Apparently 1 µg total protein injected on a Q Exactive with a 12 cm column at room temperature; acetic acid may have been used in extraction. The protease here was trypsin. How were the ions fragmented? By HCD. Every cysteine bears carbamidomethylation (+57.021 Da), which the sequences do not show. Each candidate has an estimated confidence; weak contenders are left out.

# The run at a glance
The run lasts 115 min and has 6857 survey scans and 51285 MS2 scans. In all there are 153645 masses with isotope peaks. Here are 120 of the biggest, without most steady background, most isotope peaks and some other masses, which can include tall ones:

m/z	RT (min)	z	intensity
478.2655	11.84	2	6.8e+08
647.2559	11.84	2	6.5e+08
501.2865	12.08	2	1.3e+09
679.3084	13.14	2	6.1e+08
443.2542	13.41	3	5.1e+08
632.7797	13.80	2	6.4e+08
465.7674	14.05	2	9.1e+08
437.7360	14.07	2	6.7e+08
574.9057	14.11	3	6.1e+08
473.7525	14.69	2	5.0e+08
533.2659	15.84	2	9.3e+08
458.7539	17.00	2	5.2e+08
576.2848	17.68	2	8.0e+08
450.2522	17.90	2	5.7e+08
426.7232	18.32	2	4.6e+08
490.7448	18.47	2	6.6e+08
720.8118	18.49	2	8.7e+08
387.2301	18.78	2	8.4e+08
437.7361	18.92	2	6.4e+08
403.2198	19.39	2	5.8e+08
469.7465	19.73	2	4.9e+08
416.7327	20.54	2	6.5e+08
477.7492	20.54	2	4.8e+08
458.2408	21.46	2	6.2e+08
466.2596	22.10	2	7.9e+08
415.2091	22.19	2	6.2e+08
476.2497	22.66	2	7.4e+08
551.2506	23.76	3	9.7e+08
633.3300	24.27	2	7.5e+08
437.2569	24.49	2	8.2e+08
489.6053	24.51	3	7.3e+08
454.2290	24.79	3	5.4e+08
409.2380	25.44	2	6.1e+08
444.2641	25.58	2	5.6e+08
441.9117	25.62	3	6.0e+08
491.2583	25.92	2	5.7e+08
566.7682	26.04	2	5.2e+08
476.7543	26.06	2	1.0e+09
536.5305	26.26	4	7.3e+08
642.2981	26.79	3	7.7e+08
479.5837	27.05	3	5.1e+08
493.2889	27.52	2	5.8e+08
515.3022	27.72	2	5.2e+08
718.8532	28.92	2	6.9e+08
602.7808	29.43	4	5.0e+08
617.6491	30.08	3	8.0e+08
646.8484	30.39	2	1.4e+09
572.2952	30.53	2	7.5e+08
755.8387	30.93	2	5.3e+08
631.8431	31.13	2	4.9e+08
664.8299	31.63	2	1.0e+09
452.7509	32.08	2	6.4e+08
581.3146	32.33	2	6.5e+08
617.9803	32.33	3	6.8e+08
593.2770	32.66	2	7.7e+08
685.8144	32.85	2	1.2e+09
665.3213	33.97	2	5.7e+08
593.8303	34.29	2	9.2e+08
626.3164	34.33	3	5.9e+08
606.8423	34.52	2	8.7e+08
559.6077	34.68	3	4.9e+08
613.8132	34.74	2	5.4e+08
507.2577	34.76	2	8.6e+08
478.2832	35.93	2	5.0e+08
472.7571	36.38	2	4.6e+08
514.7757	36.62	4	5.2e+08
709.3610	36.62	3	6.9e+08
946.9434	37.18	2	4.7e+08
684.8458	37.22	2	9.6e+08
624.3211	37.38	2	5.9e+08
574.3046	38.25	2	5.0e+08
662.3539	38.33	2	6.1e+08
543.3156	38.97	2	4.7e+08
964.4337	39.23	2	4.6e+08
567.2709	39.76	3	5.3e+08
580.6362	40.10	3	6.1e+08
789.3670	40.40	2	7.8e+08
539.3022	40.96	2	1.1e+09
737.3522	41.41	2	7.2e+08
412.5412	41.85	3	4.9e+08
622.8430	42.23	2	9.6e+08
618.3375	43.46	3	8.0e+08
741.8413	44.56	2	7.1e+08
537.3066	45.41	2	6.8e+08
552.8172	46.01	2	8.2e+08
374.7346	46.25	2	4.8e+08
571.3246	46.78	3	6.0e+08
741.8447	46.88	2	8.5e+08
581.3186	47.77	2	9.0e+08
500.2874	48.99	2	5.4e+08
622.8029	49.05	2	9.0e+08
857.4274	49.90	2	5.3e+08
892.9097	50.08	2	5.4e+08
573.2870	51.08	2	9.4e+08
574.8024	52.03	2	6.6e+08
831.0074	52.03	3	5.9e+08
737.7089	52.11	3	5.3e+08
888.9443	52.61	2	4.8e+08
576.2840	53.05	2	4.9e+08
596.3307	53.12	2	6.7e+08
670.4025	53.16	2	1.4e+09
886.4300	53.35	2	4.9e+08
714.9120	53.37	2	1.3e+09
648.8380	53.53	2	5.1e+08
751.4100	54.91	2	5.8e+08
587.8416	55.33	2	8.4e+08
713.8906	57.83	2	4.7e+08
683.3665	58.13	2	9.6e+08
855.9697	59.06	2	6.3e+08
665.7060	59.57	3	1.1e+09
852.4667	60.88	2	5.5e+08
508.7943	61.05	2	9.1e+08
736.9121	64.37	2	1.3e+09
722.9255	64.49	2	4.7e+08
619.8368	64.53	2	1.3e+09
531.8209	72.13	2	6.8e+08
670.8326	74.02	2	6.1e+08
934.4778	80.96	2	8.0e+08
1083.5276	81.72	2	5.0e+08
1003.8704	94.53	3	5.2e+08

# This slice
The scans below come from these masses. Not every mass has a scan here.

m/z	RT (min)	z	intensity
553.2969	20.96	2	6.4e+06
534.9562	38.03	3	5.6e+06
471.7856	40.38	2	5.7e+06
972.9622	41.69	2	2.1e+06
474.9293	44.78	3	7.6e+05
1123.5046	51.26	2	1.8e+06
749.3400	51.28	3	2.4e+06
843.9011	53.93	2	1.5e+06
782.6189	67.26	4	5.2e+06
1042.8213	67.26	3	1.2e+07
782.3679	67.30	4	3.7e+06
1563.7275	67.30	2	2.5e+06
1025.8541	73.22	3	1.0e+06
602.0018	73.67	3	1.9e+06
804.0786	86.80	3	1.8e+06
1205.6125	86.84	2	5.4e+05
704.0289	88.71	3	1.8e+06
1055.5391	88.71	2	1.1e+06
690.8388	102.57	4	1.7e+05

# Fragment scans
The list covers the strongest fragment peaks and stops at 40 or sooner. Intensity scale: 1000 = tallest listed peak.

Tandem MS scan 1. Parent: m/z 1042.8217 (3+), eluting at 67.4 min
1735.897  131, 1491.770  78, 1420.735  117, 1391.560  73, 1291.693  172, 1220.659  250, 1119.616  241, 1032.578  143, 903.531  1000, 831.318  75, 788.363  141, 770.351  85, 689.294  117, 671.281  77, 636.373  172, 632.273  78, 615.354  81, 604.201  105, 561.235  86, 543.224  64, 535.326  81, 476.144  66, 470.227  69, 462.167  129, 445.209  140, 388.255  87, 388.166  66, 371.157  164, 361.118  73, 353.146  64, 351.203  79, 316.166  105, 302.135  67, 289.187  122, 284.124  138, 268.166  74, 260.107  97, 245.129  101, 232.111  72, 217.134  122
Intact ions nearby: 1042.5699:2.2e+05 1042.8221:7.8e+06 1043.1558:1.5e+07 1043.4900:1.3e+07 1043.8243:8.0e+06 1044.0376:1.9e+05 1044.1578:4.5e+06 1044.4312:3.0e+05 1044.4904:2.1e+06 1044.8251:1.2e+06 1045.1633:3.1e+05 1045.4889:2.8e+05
Ion assignments: 289.187 -> y(3) +AAK | 388.255 -> y(4) +V | 535.326 -> y(5) +F | 268.166 -> y(5)(2+) | 636.373 -> y(6) +T | 903.531 -> y(9) +PGI | 1032.578 -> y(10) +E | 1119.616 -> y(11) +S | 1220.659 -> y(12) +T | 1291.693 -> y(13) +A | 1420.735 -> y(14) +E | 1491.770 -> y(15) +A | 1735.897 -> y(17) +PF | 302.135 -> b(3) +DSV | 462.167 -> b(4) +C | 561.235 -> b(5) +V | 632.273 -> b(6) +A | 689.294 -> b(7) +G | 788.363 -> b(8) +V | 1391.560 -> b(13) | 284.124 -> b(3)-18 | 543.224 -> b(5)-18 | 671.281 -> b(7)-18 | 770.351 -> b(8)-18 | 217.134 -> int PF-28 | 232.111 -> int VC-28 | 245.129 -> int PF | 260.107 -> int VC | 316.166 -> int PFA | 361.118 -> int CAE | 371.157 -> int SEPG | 388.166 -> int CVAG | 445.209 -> int PFAE | 476.144 -> int CAED | 615.354 -> int PGITFV
Suggested sequence: DSVCVAGVCAEDQPFAEATSEPGITFVAAK 99%

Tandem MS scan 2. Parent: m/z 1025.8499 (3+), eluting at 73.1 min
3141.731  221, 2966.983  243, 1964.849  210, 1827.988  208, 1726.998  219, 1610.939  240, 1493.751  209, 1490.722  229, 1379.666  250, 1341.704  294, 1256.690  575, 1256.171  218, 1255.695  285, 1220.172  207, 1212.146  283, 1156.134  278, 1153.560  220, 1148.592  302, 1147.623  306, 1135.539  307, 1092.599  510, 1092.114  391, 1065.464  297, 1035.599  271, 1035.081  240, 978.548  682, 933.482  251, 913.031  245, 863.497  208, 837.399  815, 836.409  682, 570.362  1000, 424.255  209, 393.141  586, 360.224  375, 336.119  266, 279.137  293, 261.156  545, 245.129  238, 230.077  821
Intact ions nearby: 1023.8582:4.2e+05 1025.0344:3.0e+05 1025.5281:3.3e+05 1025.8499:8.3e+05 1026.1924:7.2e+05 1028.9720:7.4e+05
Ion assignments: 261.156 -> y(2) +NK | 360.224 -> y(3) +V | 570.362 -> y(5) +PL | 1610.939 -> y(14) | 863.497 -> y(15)(2+) +D | 913.031 -> y(16)(2+) +V | 978.548 -> y(17)(2+) +M | 1035.081 -> y(18)(2+) +I | 1092.114 -> y(19)(2+) +N | 1156.134 -> y(20)(2+) +Q | 1220.172 -> y(21)(2+) +Q | 1255.695 -> y(22)(2+) +A | 1341.704 -> y(24)(2+) +GD | 230.077 -> b(2) +ND | 393.141 -> b(3) +Y | 1147.623 -> y(20)-17(2+) | 336.119 -> int DYG | 424.255 -> int PLVN
Suggested sequence: NDYGDAQQNIMVDLATRPNFIQPLVNK picked at isotope +1 98%

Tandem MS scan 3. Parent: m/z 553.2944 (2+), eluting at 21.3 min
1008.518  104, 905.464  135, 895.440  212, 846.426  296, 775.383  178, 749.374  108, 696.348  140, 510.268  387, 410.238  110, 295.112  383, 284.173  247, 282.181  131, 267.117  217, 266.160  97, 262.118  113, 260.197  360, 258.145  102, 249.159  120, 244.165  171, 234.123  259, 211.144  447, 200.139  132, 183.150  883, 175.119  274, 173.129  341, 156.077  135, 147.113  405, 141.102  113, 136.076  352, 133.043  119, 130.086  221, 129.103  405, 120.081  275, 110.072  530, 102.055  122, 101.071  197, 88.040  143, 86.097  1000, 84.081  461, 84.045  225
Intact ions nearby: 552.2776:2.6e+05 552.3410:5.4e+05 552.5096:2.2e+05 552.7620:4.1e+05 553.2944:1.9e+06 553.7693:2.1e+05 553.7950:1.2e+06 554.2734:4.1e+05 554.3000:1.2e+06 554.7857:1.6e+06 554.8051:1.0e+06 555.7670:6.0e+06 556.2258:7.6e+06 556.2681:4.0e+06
Ion assignments: 147.113 -> y(1) +K | 284.173 -> y(2) +H | 510.268 -> y(4) +PE | 696.348 -> y(5) +W | 895.440 -> y(7) +AQ | 1008.518 -> y(8) +L | 211.144 -> b(2) +PL | 282.181 -> b(3) +A | 410.238 -> b(4) +Q | 129.103 -> y(1)-18 | 130.086 -> y(1)-17 | 266.160 -> y(2)-18 | 183.150 -> a(2) | 84.045 -> immonium E-18 | 84.081 -> immonium K-17 | 86.097 -> immonium L/I | 101.071 -> immonium Q | 102.055 -> immonium E | 110.072 -> immonium H
Suggested sequence: PLAQWPEHK 99%

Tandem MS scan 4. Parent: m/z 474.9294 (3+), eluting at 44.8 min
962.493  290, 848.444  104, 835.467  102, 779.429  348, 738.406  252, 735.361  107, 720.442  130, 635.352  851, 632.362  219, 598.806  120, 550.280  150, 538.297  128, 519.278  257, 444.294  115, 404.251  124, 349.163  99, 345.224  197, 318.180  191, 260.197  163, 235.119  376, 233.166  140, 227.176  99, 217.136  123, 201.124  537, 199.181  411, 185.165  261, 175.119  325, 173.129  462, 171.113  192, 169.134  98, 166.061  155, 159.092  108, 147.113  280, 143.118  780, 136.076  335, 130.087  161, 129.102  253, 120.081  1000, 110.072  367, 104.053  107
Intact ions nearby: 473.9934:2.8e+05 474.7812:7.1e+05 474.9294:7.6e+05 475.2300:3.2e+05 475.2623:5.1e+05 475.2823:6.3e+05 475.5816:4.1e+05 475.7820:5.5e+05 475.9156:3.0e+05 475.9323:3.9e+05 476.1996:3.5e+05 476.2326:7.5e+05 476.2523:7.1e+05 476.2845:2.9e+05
Ion assignments: 175.119 -> y(1) +R | 345.224 -> y(3) +GI | 444.294 -> y(4) +V | 735.361 -> y(6) +CM | 962.493 -> y(8) +NL | 550.280 -> y(9)(2+) +H | 598.806 -> y(10)(2+) +P | 227.176 -> b(2) +LL | 848.444 -> b(7) | 199.181 -> a(2) | 349.163 -> int PHN | 104.053 -> immonium M | 110.072 -> immonium H
Suggested sequence: LLPHNLCMVGIR 99%

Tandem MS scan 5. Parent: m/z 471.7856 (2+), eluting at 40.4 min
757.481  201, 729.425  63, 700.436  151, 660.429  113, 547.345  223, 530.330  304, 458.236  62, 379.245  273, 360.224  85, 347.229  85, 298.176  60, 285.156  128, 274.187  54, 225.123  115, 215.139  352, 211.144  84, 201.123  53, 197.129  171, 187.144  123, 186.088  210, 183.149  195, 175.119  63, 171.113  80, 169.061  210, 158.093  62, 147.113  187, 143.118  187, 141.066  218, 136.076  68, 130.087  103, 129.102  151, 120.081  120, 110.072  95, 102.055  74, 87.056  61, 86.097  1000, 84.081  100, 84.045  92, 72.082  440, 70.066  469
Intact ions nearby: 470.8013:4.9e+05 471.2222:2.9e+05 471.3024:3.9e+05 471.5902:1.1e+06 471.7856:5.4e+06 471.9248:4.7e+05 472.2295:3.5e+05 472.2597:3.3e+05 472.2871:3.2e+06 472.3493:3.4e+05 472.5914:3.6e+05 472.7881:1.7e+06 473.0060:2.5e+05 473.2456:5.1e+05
Ion assignments: 147.113 -> y(1) +K | 347.229 -> y(3) +SL | 547.345 -> y(5) +SL | 660.429 -> y(6) +L | 757.481 -> y(7) +P | 379.245 -> y(7)(2+) | 186.088 -> b(2) +AN | 129.102 -> y(1)-18 | 130.087 -> y(1)-17 | 169.061 -> b(2)-17 | 158.093 -> a(2) | 183.149 -> int PL-28 | 201.123 -> int LS | 211.144 -> int PL | 298.176 -> int PLS | 70.066 -> immonium P | 84.081 -> immonium K-17 | 86.097 -> immonium L/I | 87.056 -> immonium N
Suggested sequence: ANPLSLSLK 99%

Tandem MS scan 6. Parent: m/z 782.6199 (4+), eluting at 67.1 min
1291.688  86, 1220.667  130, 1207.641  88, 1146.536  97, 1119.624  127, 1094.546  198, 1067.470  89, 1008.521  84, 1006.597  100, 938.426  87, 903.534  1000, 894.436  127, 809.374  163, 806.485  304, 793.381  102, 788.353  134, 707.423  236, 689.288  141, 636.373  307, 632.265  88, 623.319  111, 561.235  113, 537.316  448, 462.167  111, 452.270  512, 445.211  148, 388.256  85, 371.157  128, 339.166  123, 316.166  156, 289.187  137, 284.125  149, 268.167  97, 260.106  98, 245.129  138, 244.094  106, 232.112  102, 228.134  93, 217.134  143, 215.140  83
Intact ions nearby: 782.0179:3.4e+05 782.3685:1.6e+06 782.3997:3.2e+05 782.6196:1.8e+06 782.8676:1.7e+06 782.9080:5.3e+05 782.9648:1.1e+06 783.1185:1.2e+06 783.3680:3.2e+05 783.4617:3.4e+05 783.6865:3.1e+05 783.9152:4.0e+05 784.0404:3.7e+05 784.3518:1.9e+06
Ion assignments: 289.187 -> y(3) +AAK | 388.256 -> y(4) +V | 268.167 -> y(5)(2+) +F | 636.373 -> y(6) +T | 806.485 -> y(8) +GI | 903.534 -> y(9) +P | 452.270 -> y(9)(2+) | 1119.624 -> y(11) +SE | 1220.667 -> y(12) +T | 1291.688 -> y(13) +A | 462.167 -> b(4) | 561.235 -> b(5) +V | 632.265 -> b(6) +A | 689.288 -> b(7) +G | 788.353 -> b(8) +V | 284.125 -> b(3)-18 | 215.140 -> int IT | 217.134 -> int PF-28 | 228.134 -> int VAG | 232.112 -> int VC-28 | 244.094 -> int DQ | 245.129 -> int PF | 260.106 -> int VC | 316.166 -> int PFA | 371.157 -> int SEPG | 445.211 -> int PFAE
Suggested sequence: DSVCVAGVCAEDQPFAEATSEPGITFVAAK picked at isotope +1 90%

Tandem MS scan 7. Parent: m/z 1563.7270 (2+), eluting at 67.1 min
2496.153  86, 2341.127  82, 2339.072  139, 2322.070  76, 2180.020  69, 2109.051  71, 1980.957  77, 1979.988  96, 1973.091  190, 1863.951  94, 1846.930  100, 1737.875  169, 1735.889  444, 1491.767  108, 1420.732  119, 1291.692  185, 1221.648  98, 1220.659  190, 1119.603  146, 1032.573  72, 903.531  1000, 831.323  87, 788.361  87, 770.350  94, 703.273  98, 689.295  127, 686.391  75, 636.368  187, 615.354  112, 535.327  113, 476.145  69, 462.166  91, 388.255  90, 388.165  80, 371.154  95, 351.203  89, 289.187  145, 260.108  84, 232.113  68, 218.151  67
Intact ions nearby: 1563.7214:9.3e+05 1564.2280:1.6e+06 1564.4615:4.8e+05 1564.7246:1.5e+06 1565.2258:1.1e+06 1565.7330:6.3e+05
Same neutral mass as scan 1, at another charge and at about the same time. The peaks in common include scan 1's y(9), y(10), y(11), y(12), y(13), y(14), y(15) and y(17).
Ion assignments: 218.151 -> y(2) +AK | 289.187 -> y(3) +A | 388.255 -> y(4) +V | 535.327 -> y(5) +F | 636.368 -> y(6) +T | 903.531 -> y(9) +PGI | 1032.573 -> y(10) +E | 1119.603 -> y(11) +S | 1220.659 -> y(12) +T | 1291.692 -> y(13) +A | 1420.732 -> y(14) +E | 1491.767 -> y(15) +A | 1735.889 -> y(17) +PF | 1863.951 -> y(18) +Q | 2339.072 -> y(22) | 462.166 -> b(4) | 689.295 -> b(7) +VAG | 788.361 -> b(8) +V | 1846.930 -> y(18)-17 | 2322.070 -> y(22)-17 | 770.350 -> b(8)-18 | 232.113 -> int VC-28 | 260.108 -> int VC | 371.154 -> int SEPG | 388.165 -> int CVAG | 476.145 -> int CAED | 615.354 -> int PGITFV
Suggested sequence: DSVCVAGVCAEDQPFAEATSEPGITFVAAK 99%

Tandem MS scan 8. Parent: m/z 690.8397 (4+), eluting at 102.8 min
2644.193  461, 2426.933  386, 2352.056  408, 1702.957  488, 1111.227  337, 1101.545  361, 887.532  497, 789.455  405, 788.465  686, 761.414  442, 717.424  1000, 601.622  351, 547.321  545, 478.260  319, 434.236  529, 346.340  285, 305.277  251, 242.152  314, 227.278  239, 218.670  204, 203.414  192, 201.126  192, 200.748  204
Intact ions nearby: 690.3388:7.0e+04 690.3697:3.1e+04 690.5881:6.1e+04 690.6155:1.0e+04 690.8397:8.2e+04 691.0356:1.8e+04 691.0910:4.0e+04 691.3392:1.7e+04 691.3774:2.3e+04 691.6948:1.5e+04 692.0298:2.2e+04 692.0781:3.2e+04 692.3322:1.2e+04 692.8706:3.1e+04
Ion assignments: none
Suggested sequence: no peptide assigned

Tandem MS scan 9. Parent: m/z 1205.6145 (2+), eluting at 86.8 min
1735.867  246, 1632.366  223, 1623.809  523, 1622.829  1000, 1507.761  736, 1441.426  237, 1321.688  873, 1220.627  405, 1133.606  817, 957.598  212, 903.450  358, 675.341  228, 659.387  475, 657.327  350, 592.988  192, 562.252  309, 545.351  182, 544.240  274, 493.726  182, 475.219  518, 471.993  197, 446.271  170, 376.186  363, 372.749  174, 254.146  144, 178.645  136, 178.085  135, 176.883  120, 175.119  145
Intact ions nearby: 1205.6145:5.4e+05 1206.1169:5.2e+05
Ion assignments: 175.119 -> y(1) +R | 446.271 -> y(4) +ALS | 545.351 -> y(5) +V | 659.387 -> y(6) +N | 1133.606 -> y(10) | 1220.627 -> y(11) +S | 1321.688 -> y(12) +T | 1507.761 -> y(14) +SV | 1622.829 -> y(15) +D | 1735.867 -> y(16) +L | 475.219 -> b(4) | 562.252 -> b(5) +S | 675.341 -> b(6) +L | 903.450 -> b(8) +LD | 544.240 -> b(5)-18 | 657.327 -> b(6)-18
Suggested sequence: PTFESLLDSVTSPVYDNVALSR 99%

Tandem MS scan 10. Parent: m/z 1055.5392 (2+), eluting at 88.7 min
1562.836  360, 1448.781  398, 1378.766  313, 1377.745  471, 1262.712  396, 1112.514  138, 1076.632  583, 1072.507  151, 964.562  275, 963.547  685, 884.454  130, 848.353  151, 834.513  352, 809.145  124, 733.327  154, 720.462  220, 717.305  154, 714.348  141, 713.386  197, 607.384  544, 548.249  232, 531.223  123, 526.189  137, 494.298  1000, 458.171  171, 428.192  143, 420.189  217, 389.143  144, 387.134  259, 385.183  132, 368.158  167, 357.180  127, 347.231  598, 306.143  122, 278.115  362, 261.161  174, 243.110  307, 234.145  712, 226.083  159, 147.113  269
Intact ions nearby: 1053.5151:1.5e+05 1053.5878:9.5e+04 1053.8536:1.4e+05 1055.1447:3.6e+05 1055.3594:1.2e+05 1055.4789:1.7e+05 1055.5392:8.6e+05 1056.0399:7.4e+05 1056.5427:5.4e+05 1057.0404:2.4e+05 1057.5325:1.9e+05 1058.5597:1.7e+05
Ion assignments: 147.113 -> y(1) +K | 234.145 -> y(2) +S | 347.231 -> y(3) +L | 494.298 -> y(4) +F | 607.384 -> y(5) +L | 720.462 -> y(6) +L | 834.513 -> y(7) +N | 963.547 -> y(8) +E | 1076.632 -> y(9) +I | 1262.712 -> y(10) +W | 1377.745 -> y(11) +D | 1448.781 -> y(12) +A | 1562.836 -> y(13) +N | 306.143 -> b(3) +AAY | 420.189 -> b(4) +N | 548.249 -> b(5) +Q | 733.327 -> b(7) +NA | 848.353 -> b(8) +D | 531.223 -> b(5)-17 | 243.110 -> int NQ | 261.161 -> int LF | 278.115 -> int YN | 357.180 -> int IEN | 428.192 -> int NQNA
Suggested sequence: AAYNQNADWIENLLFLSK 99%

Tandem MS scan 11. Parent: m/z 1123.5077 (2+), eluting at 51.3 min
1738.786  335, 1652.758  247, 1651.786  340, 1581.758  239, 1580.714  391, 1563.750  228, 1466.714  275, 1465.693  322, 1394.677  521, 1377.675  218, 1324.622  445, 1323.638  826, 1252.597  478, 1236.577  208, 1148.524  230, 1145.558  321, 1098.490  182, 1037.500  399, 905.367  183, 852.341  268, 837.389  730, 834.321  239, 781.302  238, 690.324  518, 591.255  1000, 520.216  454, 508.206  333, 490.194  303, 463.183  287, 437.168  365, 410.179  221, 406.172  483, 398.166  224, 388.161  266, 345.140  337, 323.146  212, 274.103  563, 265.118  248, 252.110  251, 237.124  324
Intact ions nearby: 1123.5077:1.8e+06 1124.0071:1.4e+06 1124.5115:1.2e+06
Ion assignments: 406.172 -> y(3) +HSY | 520.216 -> y(4) +N | 591.255 -> y(5) +A | 690.324 -> y(6) +V | 837.389 -> y(7) +F | 1037.500 -> y(9) +SL | 1252.597 -> y(11) +SQ | 1323.638 -> y(12) +A | 1394.677 -> y(13) +A | 1465.693 -> y(14) +A | 1651.786 -> y(16) +AD | 1738.786 -> y(17) +S | 265.118 -> b(2) +YT | 437.168 -> b(4) +GD | 508.206 -> b(5) +A | 781.302 -> b(8) +SAD | 852.341 -> b(9) +A | 388.161 -> y(3)-18 | 490.194 -> b(5)-18 | 834.321 -> b(9)-18 | 905.367 -> b(10)-18 | 237.124 -> a(2) | 252.110 -> int NH | 274.103 -> int TGD | 323.146 -> int ANH | 345.140 -> int TGDA | 410.179 -> int ANHS
Suggested sequence: YTGDASADAAASQSLFVANHSY 99%

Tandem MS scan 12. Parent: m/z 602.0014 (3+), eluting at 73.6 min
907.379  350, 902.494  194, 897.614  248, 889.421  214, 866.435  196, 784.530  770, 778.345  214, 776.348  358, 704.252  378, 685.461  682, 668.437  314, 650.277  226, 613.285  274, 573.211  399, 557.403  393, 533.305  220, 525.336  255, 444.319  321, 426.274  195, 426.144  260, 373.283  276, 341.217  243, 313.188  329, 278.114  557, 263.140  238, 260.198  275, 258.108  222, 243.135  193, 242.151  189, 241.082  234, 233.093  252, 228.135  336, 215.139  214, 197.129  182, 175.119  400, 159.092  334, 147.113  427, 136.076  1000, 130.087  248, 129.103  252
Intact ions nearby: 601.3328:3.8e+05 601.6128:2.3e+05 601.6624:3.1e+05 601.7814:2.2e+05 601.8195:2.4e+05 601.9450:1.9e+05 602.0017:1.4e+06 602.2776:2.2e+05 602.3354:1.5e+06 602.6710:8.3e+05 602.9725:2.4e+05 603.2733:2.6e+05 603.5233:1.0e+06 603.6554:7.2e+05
Ion assignments: 147.113 -> y(1) +K | 260.198 -> y(2) +I | 373.283 -> y(3) +L | 444.319 -> y(4) +A | 557.403 -> y(5) +L | 685.461 -> y(6) +Q | 784.530 -> y(7) +V | 897.614 -> y(8) +L | 278.114 -> b(2) +YN | 650.277 -> b(6) | 778.345 -> b(7) +Q | 907.379 -> b(8) +E | 129.103 -> y(1)-18 | 130.087 -> y(1)-17 | 668.437 -> y(6)-17 | 902.494 -> prec(2+) | 215.139 -> int EL-28 | 228.135 -> int VQ | 242.151 -> int QL | 243.135 -> int EL | 258.108 -> int QE | 313.188 -> int QLA | 341.217 -> int LVQ | 426.274 -> int QLAL | 136.076 -> immonium Y
Suggested sequence: YNVDSAQELVQLALIK 99%

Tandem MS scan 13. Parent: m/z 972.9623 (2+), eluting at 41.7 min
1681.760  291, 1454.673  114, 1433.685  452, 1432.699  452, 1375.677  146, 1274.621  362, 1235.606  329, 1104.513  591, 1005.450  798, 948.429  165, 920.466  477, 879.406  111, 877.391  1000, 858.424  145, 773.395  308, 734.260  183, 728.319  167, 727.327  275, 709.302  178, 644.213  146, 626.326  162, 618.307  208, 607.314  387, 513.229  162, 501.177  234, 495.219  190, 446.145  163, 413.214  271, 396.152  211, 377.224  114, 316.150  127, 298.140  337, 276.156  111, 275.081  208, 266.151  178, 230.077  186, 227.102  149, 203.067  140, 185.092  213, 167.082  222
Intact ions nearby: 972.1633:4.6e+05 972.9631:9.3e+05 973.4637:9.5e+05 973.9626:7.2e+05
Ion assignments: 377.224 -> y(3) +VMK | 709.302 -> y(6) +CGD | 877.391 -> y(8) +PA | 948.429 -> y(9) +A | 1005.450 -> y(10) +G | 1104.513 -> y(11) +V | 1274.621 -> y(13) +GI | 1375.677 -> y(14) +T | 1432.699 -> y(15) +G | 858.424 -> y(18)(2+) +PSV | 230.077 -> b(2) +ND | 513.229 -> b(5) +PSV | 728.319 -> b(8) +GTG | 396.152 -> b(4)-18 | 495.219 -> b(5)-18 | 167.082 -> int PS-18 | 185.092 -> int PS | 501.177 -> int PACGD
Suggested sequence: NDPSVGTGIVGAPACGDVMK 99%

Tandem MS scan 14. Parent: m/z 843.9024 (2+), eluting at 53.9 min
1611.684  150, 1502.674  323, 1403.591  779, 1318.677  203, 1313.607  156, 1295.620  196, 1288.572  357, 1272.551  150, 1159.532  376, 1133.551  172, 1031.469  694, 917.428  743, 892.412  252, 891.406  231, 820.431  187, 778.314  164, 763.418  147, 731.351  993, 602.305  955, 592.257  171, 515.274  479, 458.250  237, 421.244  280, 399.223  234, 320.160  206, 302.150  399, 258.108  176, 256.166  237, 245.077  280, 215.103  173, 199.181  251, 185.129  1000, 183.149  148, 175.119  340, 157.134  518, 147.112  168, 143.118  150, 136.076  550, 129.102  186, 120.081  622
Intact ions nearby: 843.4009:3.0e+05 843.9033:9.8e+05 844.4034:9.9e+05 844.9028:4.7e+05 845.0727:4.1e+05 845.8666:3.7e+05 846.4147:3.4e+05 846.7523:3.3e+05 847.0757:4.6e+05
Ion assignments: 175.119 -> y(1) +R | 458.250 -> y(3) +PW | 515.274 -> y(4) +G | 602.305 -> y(5) +S | 731.351 -> y(6) +E | 917.428 -> y(7) +W | 1031.469 -> y(8) +N | 1159.532 -> y(9) +Q | 1288.572 -> y(10) +E | 1403.591 -> y(11) +D | 1502.674 -> y(12) +V | 185.129 -> b(2) +LA | 399.223 -> b(4) +VD | 157.134 -> a(2) | 215.103 -> int VD | 245.077 -> int DE | 258.108 -> int EQ
Suggested sequence: LAVDEQNWESGPWR 99%

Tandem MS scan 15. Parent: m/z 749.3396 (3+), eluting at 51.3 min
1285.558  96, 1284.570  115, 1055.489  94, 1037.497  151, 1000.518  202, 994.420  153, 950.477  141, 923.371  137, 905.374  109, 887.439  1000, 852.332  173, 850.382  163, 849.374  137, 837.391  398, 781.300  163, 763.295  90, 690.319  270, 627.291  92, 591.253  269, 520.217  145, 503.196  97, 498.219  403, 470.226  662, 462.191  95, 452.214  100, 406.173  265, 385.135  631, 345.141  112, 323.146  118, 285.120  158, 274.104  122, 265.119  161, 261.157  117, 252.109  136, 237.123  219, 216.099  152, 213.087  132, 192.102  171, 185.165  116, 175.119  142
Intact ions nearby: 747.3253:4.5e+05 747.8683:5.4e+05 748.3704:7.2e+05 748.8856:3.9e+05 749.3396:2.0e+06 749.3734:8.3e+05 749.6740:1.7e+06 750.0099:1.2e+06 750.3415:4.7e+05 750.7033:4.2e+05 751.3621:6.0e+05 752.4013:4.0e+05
Same neutral mass as scan 11, at another charge and at about the same time. The peaks in common include that scan's b(8), b(9), y(3), y(4), y(5), y(6), y(7) and y(9).
Ion assignments: 406.173 -> y(3) +HSY | 520.217 -> y(4) +N | 591.253 -> y(5) +A | 690.319 -> y(6) +V | 837.391 -> y(7) +F | 950.477 -> y(8) +L | 1037.497 -> y(9) +S | 265.119 -> b(2) +YT | 781.300 -> b(8) | 852.332 -> b(9) +A | 923.371 -> b(10) +A | 994.420 -> b(11) +A | 503.196 -> y(4)-17 | 763.295 -> b(8)-18 | 905.374 -> b(10)-18 | 237.123 -> a(2) | 274.104 -> int TGD | 323.146 -> int ANH | 345.141 -> int TGDA
Suggested sequence: YTGDASADAAASQSLFVANHSY 99%

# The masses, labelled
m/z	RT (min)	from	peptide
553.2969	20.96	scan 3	PLAQWPEHK
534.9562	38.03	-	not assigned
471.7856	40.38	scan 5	ANPLSLSLK
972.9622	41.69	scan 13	NDPSVGTGIVGAPACGDVMK
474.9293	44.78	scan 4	LLPHNLCMVGIR
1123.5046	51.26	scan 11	YTGDASADAAASQSLFVANHSY
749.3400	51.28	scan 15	YTGDASADAAASQSLFVANHSY
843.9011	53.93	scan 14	LAVDEQNWESGPWR
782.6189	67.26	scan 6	DSVCVAGVCAEDQPFAEATSEPGITFVAAK picked at isotope +1
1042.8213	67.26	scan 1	DSVCVAGVCAEDQPFAEATSEPGITFVAAK
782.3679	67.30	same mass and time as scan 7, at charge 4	DSVCVAGVCAEDQPFAEATSEPGITFVAAK
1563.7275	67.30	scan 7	DSVCVAGVCAEDQPFAEATSEPGITFVAAK
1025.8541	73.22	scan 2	NDYGDAQQNIMVDLATRPNFIQPLVNK picked at isotope +1
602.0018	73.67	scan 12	YNVDSAQELVQLALIK
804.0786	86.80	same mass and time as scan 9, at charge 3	PTFESLLDSVTSPVYDNVALSR
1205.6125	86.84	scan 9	PTFESLLDSVTSPVYDNVALSR
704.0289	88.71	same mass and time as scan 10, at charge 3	AAYNQNADWIENLLFLSK
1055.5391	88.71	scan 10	AAYNQNADWIENLLFLSK
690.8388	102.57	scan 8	not assigned